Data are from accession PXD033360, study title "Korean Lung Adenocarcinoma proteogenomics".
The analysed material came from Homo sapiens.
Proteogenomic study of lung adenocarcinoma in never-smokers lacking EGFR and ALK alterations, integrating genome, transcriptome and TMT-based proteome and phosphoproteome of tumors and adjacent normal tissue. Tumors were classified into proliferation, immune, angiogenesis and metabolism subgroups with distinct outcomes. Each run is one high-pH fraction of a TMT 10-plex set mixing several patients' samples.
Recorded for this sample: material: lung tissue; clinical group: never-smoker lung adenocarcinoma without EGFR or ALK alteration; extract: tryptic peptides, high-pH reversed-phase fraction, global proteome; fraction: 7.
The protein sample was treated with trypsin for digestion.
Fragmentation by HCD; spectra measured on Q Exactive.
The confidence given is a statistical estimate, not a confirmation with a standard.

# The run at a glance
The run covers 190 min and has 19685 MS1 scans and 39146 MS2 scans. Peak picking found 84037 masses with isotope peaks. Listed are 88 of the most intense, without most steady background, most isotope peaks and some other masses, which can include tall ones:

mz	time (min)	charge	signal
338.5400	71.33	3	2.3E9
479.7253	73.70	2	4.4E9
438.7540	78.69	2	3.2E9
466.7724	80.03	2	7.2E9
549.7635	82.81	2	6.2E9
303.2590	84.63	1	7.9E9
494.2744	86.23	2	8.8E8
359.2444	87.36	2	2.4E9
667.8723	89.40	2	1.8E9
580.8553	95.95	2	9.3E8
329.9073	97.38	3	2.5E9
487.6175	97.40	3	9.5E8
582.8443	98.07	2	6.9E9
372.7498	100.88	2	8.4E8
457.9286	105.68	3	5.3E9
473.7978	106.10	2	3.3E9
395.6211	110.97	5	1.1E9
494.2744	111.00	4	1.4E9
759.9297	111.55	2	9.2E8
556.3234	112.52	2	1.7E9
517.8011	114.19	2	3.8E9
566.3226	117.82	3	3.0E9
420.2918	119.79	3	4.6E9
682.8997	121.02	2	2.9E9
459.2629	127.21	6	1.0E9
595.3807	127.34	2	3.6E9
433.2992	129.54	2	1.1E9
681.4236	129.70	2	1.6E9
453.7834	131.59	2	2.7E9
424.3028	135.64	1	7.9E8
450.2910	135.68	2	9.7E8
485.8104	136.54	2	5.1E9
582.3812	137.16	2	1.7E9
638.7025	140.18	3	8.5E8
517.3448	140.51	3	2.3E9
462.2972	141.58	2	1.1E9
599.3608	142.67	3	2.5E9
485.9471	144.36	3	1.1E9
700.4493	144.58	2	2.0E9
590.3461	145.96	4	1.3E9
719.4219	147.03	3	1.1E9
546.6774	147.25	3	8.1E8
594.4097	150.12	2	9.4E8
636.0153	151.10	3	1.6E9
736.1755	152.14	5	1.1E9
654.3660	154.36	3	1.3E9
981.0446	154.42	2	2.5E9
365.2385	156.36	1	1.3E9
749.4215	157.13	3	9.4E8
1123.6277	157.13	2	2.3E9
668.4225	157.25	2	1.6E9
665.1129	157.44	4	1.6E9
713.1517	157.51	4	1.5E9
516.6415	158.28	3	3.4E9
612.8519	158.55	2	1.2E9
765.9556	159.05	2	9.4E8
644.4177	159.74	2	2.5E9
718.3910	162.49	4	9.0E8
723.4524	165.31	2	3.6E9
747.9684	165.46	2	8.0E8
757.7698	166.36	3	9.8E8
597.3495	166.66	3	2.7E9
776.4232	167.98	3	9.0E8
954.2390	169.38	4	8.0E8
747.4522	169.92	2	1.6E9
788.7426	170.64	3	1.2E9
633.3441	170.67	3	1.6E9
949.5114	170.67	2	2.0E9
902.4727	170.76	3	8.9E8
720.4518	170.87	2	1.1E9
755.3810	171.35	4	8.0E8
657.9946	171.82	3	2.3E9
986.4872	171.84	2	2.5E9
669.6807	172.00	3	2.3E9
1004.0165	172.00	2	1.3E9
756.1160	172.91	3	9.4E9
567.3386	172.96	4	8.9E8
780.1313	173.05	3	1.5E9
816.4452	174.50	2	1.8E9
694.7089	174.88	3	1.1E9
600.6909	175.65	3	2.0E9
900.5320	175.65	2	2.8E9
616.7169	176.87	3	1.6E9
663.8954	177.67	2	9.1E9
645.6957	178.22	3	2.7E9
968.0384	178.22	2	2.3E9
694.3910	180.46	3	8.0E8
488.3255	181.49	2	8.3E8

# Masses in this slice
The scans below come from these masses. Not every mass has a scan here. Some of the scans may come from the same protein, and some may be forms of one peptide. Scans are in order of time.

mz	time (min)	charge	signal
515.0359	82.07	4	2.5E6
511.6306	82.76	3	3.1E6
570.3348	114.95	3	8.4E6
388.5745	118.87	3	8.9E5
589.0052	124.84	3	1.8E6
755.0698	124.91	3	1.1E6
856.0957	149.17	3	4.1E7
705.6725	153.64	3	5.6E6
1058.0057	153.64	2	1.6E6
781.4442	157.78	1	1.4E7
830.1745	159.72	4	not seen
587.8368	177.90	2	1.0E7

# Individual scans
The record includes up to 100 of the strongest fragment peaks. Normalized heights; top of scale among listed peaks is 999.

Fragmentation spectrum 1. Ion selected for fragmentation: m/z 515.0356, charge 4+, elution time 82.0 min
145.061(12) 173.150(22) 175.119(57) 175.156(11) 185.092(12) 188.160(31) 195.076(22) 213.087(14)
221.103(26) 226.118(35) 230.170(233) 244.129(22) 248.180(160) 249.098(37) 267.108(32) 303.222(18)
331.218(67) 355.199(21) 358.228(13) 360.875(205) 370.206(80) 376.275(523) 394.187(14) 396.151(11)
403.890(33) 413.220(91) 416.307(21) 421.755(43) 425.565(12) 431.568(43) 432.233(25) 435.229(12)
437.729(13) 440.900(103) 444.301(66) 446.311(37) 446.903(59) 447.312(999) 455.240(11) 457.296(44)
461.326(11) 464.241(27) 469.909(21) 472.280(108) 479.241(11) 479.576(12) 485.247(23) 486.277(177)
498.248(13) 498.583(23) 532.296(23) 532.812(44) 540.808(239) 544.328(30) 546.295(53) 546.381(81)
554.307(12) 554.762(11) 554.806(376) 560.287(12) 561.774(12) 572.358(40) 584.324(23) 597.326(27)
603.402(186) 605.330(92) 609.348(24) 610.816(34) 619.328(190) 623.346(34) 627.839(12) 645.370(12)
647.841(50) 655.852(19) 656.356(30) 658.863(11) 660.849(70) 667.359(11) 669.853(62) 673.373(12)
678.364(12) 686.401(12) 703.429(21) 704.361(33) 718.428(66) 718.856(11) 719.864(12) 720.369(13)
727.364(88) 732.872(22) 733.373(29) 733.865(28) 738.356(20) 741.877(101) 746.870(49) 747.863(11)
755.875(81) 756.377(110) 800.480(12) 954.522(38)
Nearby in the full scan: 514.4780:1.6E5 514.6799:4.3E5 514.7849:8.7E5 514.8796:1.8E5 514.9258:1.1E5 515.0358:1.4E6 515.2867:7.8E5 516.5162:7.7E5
Identified fragments:
376.275,y1
447.312,y2
546.381,y3
603.402,y4
718.428,y5
432.233,y13 4+
331.218,b1
444.301,b2
572.358,b3
686.401,b4
421.755,b5 2+
486.277,b6 2+
554.806,b7 2+
370.206,b7 3+
619.328,b8 2+
413.220,b8 3+
669.853,b9 2+
446.903,b9 3+
727.364,b10 2+
485.247,b10 3+
755.875,b11 2+
954.522,b6-NH3
546.295,b7-NH3 2+
610.816,b8-NH3 2+
660.849,b9-H2O 2+
718.856,b10-NH3 2+
746.870,b11-H2O 2+
303.222,a1
416.307,a2
249.098,internal-EH-H2O
267.108,internal-EH
396.151,internal-EHE
230.170,cleaved tag
756.377,b11 2+ 13C
Shortlist:
#1 (+229.16)-TLQNREHETN(+0.98)GVAK(+229.16) with an M+1 precursor | very likely

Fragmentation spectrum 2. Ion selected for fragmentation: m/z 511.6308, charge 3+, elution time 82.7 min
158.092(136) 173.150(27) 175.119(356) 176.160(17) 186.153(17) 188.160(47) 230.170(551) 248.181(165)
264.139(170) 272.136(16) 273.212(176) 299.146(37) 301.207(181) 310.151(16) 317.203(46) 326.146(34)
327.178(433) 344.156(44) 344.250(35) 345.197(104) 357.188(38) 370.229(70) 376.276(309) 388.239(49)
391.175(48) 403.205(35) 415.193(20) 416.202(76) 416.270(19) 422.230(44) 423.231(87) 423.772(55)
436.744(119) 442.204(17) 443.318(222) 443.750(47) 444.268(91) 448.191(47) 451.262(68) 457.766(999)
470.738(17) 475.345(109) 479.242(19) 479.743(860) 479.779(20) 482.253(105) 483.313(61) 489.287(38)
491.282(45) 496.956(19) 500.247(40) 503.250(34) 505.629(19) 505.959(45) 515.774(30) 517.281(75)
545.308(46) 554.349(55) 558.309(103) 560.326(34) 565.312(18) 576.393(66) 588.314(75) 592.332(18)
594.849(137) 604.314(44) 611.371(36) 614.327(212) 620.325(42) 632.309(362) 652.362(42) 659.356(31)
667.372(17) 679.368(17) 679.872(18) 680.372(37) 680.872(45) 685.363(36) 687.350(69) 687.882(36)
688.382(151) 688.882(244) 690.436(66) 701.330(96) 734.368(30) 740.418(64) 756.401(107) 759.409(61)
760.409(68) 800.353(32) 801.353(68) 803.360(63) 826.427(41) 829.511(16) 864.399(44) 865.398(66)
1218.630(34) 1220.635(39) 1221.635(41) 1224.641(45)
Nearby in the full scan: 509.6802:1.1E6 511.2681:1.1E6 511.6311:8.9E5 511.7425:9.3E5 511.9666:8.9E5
Identified fragments:
376.276,y1
475.345,y2
576.393,y3
690.436,y4
423.772,y5 2+
594.849,y8 2+
345.197,b1
444.268,b2
558.309,b3
687.350,b4
422.230,b5 2+
829.511,y5-NH3
479.779,y6-NH3 2+
826.427,b5-NH3
470.738,b6-NH3 2+
317.203,a1
416.270,a2
659.356,a4
505.629,p-H2O 3+
505.959,p-NH3 3+
230.170,cleaved tag
Shortlist:
#1 (+229.16)-DVNERNTVK(+229.16) | near certain

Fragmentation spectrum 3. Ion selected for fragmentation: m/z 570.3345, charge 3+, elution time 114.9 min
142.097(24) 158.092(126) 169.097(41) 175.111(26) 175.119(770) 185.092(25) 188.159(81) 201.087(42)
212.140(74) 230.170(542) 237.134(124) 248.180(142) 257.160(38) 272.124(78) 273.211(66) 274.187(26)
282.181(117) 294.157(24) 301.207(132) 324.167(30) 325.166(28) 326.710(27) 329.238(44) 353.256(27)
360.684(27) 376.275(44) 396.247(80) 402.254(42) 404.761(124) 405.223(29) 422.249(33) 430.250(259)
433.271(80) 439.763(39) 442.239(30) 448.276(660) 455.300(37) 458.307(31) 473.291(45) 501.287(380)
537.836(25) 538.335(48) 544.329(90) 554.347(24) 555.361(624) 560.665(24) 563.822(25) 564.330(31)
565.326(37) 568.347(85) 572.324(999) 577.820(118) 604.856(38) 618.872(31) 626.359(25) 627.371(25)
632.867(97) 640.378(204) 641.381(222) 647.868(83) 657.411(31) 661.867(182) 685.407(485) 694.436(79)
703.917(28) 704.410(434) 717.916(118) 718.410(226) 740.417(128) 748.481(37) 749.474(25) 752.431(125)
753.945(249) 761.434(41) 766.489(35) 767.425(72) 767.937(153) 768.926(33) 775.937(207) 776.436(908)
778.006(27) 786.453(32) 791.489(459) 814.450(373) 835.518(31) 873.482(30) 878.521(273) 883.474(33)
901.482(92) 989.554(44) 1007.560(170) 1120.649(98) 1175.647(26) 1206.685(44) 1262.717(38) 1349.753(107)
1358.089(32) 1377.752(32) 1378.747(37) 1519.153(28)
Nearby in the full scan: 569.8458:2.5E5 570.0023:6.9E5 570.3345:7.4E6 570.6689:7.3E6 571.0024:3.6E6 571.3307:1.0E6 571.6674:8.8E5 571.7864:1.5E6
Identified fragments:
175.119,y1
274.187,y2
458.307,y4
555.361,y5
404.761,y7 2+
448.276,y8 2+
604.856,y11 2+
640.378,y12 2+
301.207,b1
430.250,b2
501.287,b3
572.324,b4
685.407,b5
814.450,b6
901.482,b7
577.820,b9 2+
661.867,b11 2+
718.410,b12 2+
767.937,b13 2+
158.092,y1-NH3
257.160,y2-NH3
538.335,y5-NH3
694.436,y6-NH3
791.489,y7-NH3
396.247,y7-NH3 2+
878.521,y8-NH3
439.763,y8-NH3 2+
1007.560,y9-NH3
1120.649,y10-NH3
1262.717,y12-NH3
883.474,b7-H2O
273.211,a1
402.254,a2
473.291,a3
544.329,a4
657.411,a5
786.453,a6
873.482,a7
564.330,p-H2O 3+
169.097,internal-PA
185.092,internal-SP
201.087,internal-EA
272.124,internal-EAA
282.181,internal-PAL
422.249,internal-PRPA
230.170,cleaved tag
Shortlist:
#1 (+229.16)-AEAALESPRPALVR | near certain

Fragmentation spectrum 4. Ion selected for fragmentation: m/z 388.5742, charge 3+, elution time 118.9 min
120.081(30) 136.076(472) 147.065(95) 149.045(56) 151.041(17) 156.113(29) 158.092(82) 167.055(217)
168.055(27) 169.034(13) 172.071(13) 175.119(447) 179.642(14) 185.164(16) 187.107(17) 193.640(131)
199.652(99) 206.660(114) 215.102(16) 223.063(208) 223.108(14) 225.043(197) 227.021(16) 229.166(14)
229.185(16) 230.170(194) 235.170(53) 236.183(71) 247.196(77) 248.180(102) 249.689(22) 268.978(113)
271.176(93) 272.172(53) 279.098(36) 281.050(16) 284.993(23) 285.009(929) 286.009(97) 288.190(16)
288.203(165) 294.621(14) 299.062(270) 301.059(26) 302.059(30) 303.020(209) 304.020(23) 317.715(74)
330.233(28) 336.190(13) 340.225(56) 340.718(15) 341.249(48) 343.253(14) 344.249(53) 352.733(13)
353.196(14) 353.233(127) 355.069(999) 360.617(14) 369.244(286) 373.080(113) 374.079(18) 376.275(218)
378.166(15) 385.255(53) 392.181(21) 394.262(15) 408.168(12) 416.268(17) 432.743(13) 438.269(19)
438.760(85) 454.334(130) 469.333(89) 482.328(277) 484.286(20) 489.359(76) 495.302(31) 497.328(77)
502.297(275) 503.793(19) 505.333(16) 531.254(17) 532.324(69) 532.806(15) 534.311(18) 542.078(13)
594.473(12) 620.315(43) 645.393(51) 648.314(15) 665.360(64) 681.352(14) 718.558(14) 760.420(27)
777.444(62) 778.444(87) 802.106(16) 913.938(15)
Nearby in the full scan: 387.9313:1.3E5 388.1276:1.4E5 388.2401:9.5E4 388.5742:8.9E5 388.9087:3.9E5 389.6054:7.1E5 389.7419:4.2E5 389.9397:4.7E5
Identified fragments:
175.119,y1
288.203,y2
502.297,y4
665.360,y5
778.444,y6
193.640,b1 2+
777.444,b4
438.760,b5 2+
495.302,b6 2+
158.092,y1-NH3
271.176,y2-NH3
484.286,y4-H2O
482.328,b2-NH3
645.393,b3-NH3
760.420,b4-NH3
378.166,internal-YDV
392.181,internal-LYD
136.076,imm. Y
230.170,cleaved tag
Shortlist:
#1 (+229.16)-RLYDVLR | near certain

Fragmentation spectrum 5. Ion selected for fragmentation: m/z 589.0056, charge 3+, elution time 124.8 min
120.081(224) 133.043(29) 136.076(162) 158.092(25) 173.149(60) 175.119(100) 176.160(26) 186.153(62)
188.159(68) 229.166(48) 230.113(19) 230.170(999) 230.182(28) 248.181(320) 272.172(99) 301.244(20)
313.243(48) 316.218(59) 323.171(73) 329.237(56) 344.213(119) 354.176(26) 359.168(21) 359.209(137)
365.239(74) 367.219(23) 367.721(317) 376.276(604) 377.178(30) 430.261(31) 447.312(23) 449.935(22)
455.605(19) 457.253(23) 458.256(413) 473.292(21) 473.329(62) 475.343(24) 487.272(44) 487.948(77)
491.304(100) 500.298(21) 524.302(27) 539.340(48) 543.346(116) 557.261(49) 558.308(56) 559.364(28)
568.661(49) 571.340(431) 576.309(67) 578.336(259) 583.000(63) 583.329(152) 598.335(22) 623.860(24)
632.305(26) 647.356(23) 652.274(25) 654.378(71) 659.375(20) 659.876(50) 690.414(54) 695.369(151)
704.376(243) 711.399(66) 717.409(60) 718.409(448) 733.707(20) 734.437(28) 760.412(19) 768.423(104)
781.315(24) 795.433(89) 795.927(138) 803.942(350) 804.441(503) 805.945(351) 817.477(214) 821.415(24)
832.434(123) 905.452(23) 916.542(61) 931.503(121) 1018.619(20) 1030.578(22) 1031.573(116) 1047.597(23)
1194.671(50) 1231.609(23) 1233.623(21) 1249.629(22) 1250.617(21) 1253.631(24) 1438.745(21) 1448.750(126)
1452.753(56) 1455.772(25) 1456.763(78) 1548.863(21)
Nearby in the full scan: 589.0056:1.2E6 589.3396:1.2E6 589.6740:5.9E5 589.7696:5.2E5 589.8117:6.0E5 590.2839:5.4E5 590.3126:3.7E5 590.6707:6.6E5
Identified fragments:
376.276,y1
491.304,y2
578.336,y3
734.437,y4
367.721,y4 2+
1047.597,y7
524.302,y7 2+
1194.671,y8
654.378,y9 2+
711.399,y10 2+
344.213,b1
458.256,b2
571.340,b3
718.409,b4
817.477,b5
916.542,b6
1031.573,b7
695.369,b10 2+
473.292,y2-H2O
717.409,y4-NH3
359.209,y4-NH3 2+
832.434,y5-NH3
931.503,y6-NH3
1030.578,y7-NH3
316.218,a1
430.261,a2
543.346,a3
690.414,a4
583.000,p-H2O 3+
583.329,p-NH3 3+
359.168,internal-DRS
120.081,imm. F
230.170,cleaved tag
Shortlist:
#1 (+229.16)-NNLFVVDRSDK(+229.16) | near certain

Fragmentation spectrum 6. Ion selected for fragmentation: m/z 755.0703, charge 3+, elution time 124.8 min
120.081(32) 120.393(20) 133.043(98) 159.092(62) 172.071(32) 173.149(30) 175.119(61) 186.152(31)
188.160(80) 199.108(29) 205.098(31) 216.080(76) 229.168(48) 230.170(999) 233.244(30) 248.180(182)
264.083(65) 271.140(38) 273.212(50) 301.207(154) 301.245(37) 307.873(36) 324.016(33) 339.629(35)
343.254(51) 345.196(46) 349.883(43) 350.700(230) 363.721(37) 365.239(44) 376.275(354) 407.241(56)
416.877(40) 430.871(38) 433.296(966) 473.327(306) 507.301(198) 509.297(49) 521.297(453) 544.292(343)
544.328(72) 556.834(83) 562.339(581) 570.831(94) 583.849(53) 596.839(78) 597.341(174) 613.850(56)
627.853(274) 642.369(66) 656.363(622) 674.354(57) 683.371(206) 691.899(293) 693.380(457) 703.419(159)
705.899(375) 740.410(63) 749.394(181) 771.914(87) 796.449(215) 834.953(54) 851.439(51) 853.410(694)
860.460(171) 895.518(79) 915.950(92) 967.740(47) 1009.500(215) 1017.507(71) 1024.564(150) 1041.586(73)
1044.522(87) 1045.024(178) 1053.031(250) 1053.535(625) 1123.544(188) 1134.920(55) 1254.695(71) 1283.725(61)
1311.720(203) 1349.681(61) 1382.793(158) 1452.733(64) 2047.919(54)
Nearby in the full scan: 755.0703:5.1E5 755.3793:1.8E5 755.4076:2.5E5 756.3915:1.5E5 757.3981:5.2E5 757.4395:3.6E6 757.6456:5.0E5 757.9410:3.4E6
Identified fragments:
376.275,y1
433.296,y2
562.339,y3
693.380,y4
853.410,y5
1009.500,y7
1123.544,y8
860.460,y13 2+
301.207,b1
544.292,b3
350.700,b4 2+
407.241,b5 2+
1041.586,b7
521.297,b7 2+
570.831,b8 2+
1254.695,b9
627.853,b9 2+
1311.720,b10
656.363,b10 2+
705.899,b11 2+
851.439,b13 2+
915.950,b14 2+
544.328,y3-H2O
683.371,b4-NH3
796.449,b5-NH3
895.518,b6-NH3
1024.564,b7-NH3
273.212,a1
1283.725,a10
749.394,p-NH3 3+
172.071,internal-NG
271.140,internal-VNG
133.043,imm. C(cam)
230.170,cleaved tag
Shortlist:
#1 (+229.16)-AQDRIVEVNGVC(+57.02)MEGK(+229.16) | near certain

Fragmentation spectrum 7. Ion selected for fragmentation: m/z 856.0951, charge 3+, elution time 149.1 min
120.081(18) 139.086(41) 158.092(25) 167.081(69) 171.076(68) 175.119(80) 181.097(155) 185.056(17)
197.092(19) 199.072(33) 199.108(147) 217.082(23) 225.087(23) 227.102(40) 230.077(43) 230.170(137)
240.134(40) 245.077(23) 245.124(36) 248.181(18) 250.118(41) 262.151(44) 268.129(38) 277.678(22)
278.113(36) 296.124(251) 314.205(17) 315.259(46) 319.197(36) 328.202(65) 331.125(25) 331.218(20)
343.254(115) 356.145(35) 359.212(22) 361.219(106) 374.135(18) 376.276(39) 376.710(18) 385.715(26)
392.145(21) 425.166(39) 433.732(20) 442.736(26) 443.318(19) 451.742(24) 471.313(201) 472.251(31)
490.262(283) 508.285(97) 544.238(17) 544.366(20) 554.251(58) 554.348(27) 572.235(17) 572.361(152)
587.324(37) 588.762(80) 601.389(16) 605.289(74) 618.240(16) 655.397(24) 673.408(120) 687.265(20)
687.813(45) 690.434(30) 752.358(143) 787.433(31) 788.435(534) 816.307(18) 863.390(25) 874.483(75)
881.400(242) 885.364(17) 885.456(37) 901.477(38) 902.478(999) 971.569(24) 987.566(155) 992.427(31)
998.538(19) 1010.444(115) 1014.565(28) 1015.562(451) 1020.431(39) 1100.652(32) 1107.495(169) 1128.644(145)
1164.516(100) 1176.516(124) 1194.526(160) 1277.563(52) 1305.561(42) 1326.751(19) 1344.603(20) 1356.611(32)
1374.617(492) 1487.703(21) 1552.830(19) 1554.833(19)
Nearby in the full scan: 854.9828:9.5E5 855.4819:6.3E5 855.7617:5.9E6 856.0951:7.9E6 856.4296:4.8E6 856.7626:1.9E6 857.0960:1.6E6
Identified fragments:
175.119,y1
262.151,y2
361.219,y3
490.262,y4
605.289,y5
752.358,y6
881.400,y7
1010.444,y8
1107.495,y9
554.251,y9 2+
1194.526,y10
343.254,b1
471.313,b2
572.361,b3
673.408,b4
788.435,b5
902.478,b6
1015.562,b7
1128.644,b8
158.092,y1-NH3
245.124,y2-NH3
472.251,y4-H2O
863.390,y7-H2O
992.427,y8-H2O
1176.516,y10-H2O
588.762,y10-H2O 2+
1277.563,y11-CH4SO
1374.617,y12-CH4SO
1487.703,y13-CH4SO
554.348,b3-H2O
655.397,b4-H2O
885.456,b6-NH3
998.538,b7-NH3
315.259,a1
443.318,a2
544.366,a3
874.483,a6
987.566,a7
1100.652,a8
199.072,internal-TD-H2O
199.108,internal-PE-CO
217.082,internal-TD
227.102,internal-PE
230.077,internal-DN
245.077,internal-DE
331.125,internal-TDN
356.145,internal-PEE
374.135,internal-EFD-H2O
392.145,internal-EFD
618.240,internal-PEEFD
687.265,internal-PM(+15.99)SPEE
120.081,imm. F
230.170,cleaved tag
Shortlist:
#1 (+229.16)-LQTTDNLLPM(+15.99)SPEEFDEVSR | very likely

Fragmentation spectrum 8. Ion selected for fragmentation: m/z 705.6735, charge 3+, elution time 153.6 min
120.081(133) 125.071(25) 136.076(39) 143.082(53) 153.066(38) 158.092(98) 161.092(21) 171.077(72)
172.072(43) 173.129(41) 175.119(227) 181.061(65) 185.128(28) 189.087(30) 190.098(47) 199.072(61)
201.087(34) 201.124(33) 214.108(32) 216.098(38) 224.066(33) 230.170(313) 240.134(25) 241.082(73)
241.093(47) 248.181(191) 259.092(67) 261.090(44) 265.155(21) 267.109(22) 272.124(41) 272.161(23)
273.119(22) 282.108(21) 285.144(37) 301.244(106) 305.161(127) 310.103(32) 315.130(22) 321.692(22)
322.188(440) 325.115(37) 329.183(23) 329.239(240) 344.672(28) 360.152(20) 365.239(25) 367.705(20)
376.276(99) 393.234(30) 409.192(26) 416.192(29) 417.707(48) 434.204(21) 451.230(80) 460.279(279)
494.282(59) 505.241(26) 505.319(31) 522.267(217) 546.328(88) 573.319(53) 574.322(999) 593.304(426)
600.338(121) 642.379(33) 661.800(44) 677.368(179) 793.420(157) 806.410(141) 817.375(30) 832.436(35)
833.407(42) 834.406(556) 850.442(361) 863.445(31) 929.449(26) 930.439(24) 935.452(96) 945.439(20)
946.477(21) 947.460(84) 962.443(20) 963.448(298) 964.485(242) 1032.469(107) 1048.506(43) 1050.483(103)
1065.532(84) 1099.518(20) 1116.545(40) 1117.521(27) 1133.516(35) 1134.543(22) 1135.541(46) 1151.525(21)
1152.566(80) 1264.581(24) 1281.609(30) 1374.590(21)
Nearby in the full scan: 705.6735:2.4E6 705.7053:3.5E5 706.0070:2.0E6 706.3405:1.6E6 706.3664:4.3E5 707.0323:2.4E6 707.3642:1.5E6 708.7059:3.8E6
Identified fragments:
175.119,y1
322.188,y2
451.230,y3
522.267,y4
593.304,y5
793.420,y7
850.442,y8
964.485,y9
1065.532,y10
1152.566,y11
1281.609,y12
329.239,b1
460.279,b2
574.322,b3
834.406,b5
963.448,b6
1050.483,b7
1151.525,b8
158.092,y1-NH3
305.161,y2-NH3
434.204,y3-NH3
505.241,y4-NH3
832.436,y8-H2O
946.477,y9-H2O
947.460,y9-NH3
1048.506,y10-NH3
1135.541,y11-NH3
1264.581,y12-NH3
817.375,b5-NH3
945.439,b6-H2O
1032.469,b7-H2O
1133.516,b8-H2O
301.244,a1
546.328,a3
806.410,a5
935.452,a6
143.082,internal-AA
161.092,internal-ST-CO
171.077,internal-ST-H2O
172.072,internal-NG
173.129,internal-SL-CO
185.128,internal-LA
189.087,internal-ST
201.087,internal-AE
201.124,internal-SL
216.098,internal-TN
241.082,internal-EE-H2O
259.092,internal-EE
261.090,internal-ME
272.124,internal-AAE
272.161,internal-SLA
273.119,internal-TNG
329.183,internal-GSLA
360.152,internal-STNG
120.081,imm. F
230.170,cleaved tag
Shortlist:
#1 (+229.16)-VMNMEESTNGSLAAEFR | near certain

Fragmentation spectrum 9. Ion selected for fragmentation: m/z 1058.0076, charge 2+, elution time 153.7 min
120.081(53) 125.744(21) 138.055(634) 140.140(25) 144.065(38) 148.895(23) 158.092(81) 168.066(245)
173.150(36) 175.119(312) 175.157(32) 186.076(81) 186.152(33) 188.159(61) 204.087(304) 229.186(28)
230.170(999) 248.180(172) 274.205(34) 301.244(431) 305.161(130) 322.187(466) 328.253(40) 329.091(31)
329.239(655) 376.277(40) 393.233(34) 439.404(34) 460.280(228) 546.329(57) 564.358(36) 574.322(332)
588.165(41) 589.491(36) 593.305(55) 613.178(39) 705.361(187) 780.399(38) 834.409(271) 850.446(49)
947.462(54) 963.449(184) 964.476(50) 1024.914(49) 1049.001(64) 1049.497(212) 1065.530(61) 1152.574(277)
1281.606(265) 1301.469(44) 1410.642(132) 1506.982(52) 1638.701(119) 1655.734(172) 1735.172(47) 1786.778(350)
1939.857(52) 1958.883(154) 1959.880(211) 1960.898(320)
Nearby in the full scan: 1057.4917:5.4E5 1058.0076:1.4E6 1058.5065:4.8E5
The same neutral mass as scan 8, in a different charge state and at about the same time. The peaks in common include scan 8's y1, y2, y5, y8, y9, y10, y11 and y12.
Identified fragments:
175.119,y1
322.187,y2
593.305,y5
850.446,y8
964.476,y9
1065.530,y10
1152.574,y11
1281.606,y12
1410.642,y13
1655.734,y15
1786.778,y16
329.239,b1
460.280,b2
574.322,b3
705.361,b4
834.409,b5
963.449,b6
158.092,y1-NH3
305.161,y2-NH3
947.462,y9-NH3
1638.701,y15-NH3
301.244,a1
546.329,a3
1049.001,p-H2O 2+
1049.497,p-NH3 2+
120.081,imm. F
230.170,cleaved tag
Shortlist:
#1 (+229.16)-VMNMEESTNGSLAAEFR | near certain

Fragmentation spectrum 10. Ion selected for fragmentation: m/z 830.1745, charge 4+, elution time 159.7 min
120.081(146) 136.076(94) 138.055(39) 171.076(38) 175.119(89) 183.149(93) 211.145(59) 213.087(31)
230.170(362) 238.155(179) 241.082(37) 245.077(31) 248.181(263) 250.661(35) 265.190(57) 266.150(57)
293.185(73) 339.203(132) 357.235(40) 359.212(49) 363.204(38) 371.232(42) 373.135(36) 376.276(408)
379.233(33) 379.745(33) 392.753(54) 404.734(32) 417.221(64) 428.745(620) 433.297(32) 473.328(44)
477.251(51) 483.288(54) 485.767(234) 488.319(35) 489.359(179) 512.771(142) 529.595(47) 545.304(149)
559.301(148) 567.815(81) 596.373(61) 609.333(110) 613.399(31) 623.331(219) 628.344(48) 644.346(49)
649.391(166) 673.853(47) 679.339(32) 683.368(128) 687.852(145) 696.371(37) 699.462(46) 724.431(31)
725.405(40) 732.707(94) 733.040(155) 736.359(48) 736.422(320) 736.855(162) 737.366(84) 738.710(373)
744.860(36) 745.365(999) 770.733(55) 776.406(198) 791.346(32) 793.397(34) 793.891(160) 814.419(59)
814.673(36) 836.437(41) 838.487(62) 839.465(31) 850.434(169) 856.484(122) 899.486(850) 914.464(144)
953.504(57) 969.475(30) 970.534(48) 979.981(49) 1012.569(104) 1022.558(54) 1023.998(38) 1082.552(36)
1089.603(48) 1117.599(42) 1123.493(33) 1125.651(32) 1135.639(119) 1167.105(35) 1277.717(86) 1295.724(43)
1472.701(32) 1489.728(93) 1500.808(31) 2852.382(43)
Identified fragments:
376.276,y1
489.359,y2
649.391,y3
736.422,y4
899.486,y5
1012.569,y6
1125.651,y7
250.661,b2 2+
613.399,b3
371.232,b4 2+
856.484,b5
428.745,b5 2+
970.534,b6
485.767,b6 2+
1117.599,b7
559.301,b7 2+
623.331,b8 2+
687.852,b9 2+
1489.728,b10
745.365,b10 2+
793.891,b11 2+
850.434,b12 2+
914.464,b13 2+
979.981,b14 2+
1295.724,y9-CH4SO
737.366,y10-NH3 2+
483.288,b2-NH3
596.373,b3-NH3
724.431,b4-NH3
839.465,b5-NH3
953.504,b6-NH3
477.251,b6-NH3 2+
679.339,b9-NH3 2+
1472.701,b10-NH3
736.359,b10-H2O 2+
736.855,b10-NH3 2+
1089.603,a7
183.149,internal-PI-CO
211.145,internal-PI
213.087,internal-DP
245.077,internal-ED
339.203,internal-PIQ
373.135,internal-QED
120.081,imm. F
136.076,imm. Y
230.170,cleaved tag
Shortlist:
#1 (+229.16)-RNLQDNFQEDPIQMSM(+15.99)IIYSC(+57.02)LK(+229.16) | very likely
#2 (+229.16)-RNLQDNFQEDPIQM(+15.99)SMIIYSC(+57.02)LK(+229.16) | long shot
Same sequence; the site is what is uncertain.

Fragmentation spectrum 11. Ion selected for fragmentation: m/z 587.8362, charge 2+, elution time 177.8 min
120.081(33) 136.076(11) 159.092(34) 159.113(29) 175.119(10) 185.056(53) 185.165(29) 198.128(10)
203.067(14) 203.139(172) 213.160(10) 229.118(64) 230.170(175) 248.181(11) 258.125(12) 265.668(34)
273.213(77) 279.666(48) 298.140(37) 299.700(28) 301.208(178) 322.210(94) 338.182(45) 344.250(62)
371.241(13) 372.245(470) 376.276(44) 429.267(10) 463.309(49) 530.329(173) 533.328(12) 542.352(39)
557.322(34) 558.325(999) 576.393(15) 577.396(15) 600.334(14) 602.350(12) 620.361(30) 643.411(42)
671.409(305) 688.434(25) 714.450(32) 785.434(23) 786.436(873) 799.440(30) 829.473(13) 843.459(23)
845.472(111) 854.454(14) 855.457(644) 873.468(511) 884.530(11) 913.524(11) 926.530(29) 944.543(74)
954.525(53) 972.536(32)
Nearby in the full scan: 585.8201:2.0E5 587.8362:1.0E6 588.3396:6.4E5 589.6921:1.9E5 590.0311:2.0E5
Identified fragments:
203.139,y2
301.208,b1
372.245,b2
558.325,b3
671.409,b4
786.436,b5
873.468,b6
972.536,b7
855.457,b6-H2O
954.525,b7-H2O
273.213,a1
344.250,a2
530.329,a3
643.411,a4
845.472,a6
944.543,a7
185.056,internal-DS-H2O
185.165,internal-VL-CO
203.067,internal-DS
213.160,internal-VL
229.118,internal-ID
258.125,internal-AW
159.092,imm. W
230.170,cleaved tag
Shortlist:
#1 (+229.16)-AAWIDSVLA | near certain

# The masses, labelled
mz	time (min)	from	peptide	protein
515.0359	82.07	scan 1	(+229.16)-TLQNREHETN(+0.98)GVAK(+229.16) with an M+1 precursor	STAT1
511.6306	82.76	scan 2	(+229.16)-DVNERNTVK(+229.16)	STAT1
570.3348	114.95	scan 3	(+229.16)-AEAALESPRPALVR	NHERF1
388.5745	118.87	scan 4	(+229.16)-RLYDVLR	CFD
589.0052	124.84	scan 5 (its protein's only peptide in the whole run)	(+229.16)-NNLFVVDRSDK(+229.16)	ARID1B (rests on one peptide)
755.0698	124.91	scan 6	(+229.16)-AQDRIVEVNGVC(+57.02)MEGK(+229.16)	NHERF1
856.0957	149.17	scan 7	(+229.16)-LQTTDNLLPM(+15.99)SPEEFDEVSR	STAT1
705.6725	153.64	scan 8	(+229.16)-VMNMEESTNGSLAAEFR	STAT1
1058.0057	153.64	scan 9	(+229.16)-VMNMEESTNGSLAAEFR	STAT1
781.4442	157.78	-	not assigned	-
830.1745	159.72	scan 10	(+229.16)-RNLQDNFQEDPIQMSM(+15.99)IIYSC(+57.02)LK(+229.16) (site uncertain)	STAT1
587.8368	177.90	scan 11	(+229.16)-AAWIDSVLA	CFD

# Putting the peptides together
- Scans 1, 2, 7, 8, 9 and 10: 5 peptides of Signal transducer and activator of transcription 1-alpha/beta (STAT1, P42224). These scans cover residues 88-110, 176-189, 367-375, 389-405 and 717-736 of its 750 residues.
- Scans 3 and 6: 2 peptides of Na(+)/H(+) exchange regulatory cofactor NHE-RF1 (NHERF1, O14745). These scans cover residues 195-210 and 274-287 of its 358 residues.
- Scans 4 and 11: 2 peptides of Complement factor D (CFD, P00746). These scans cover residues 93-99 and 245-253 of its 253 residues.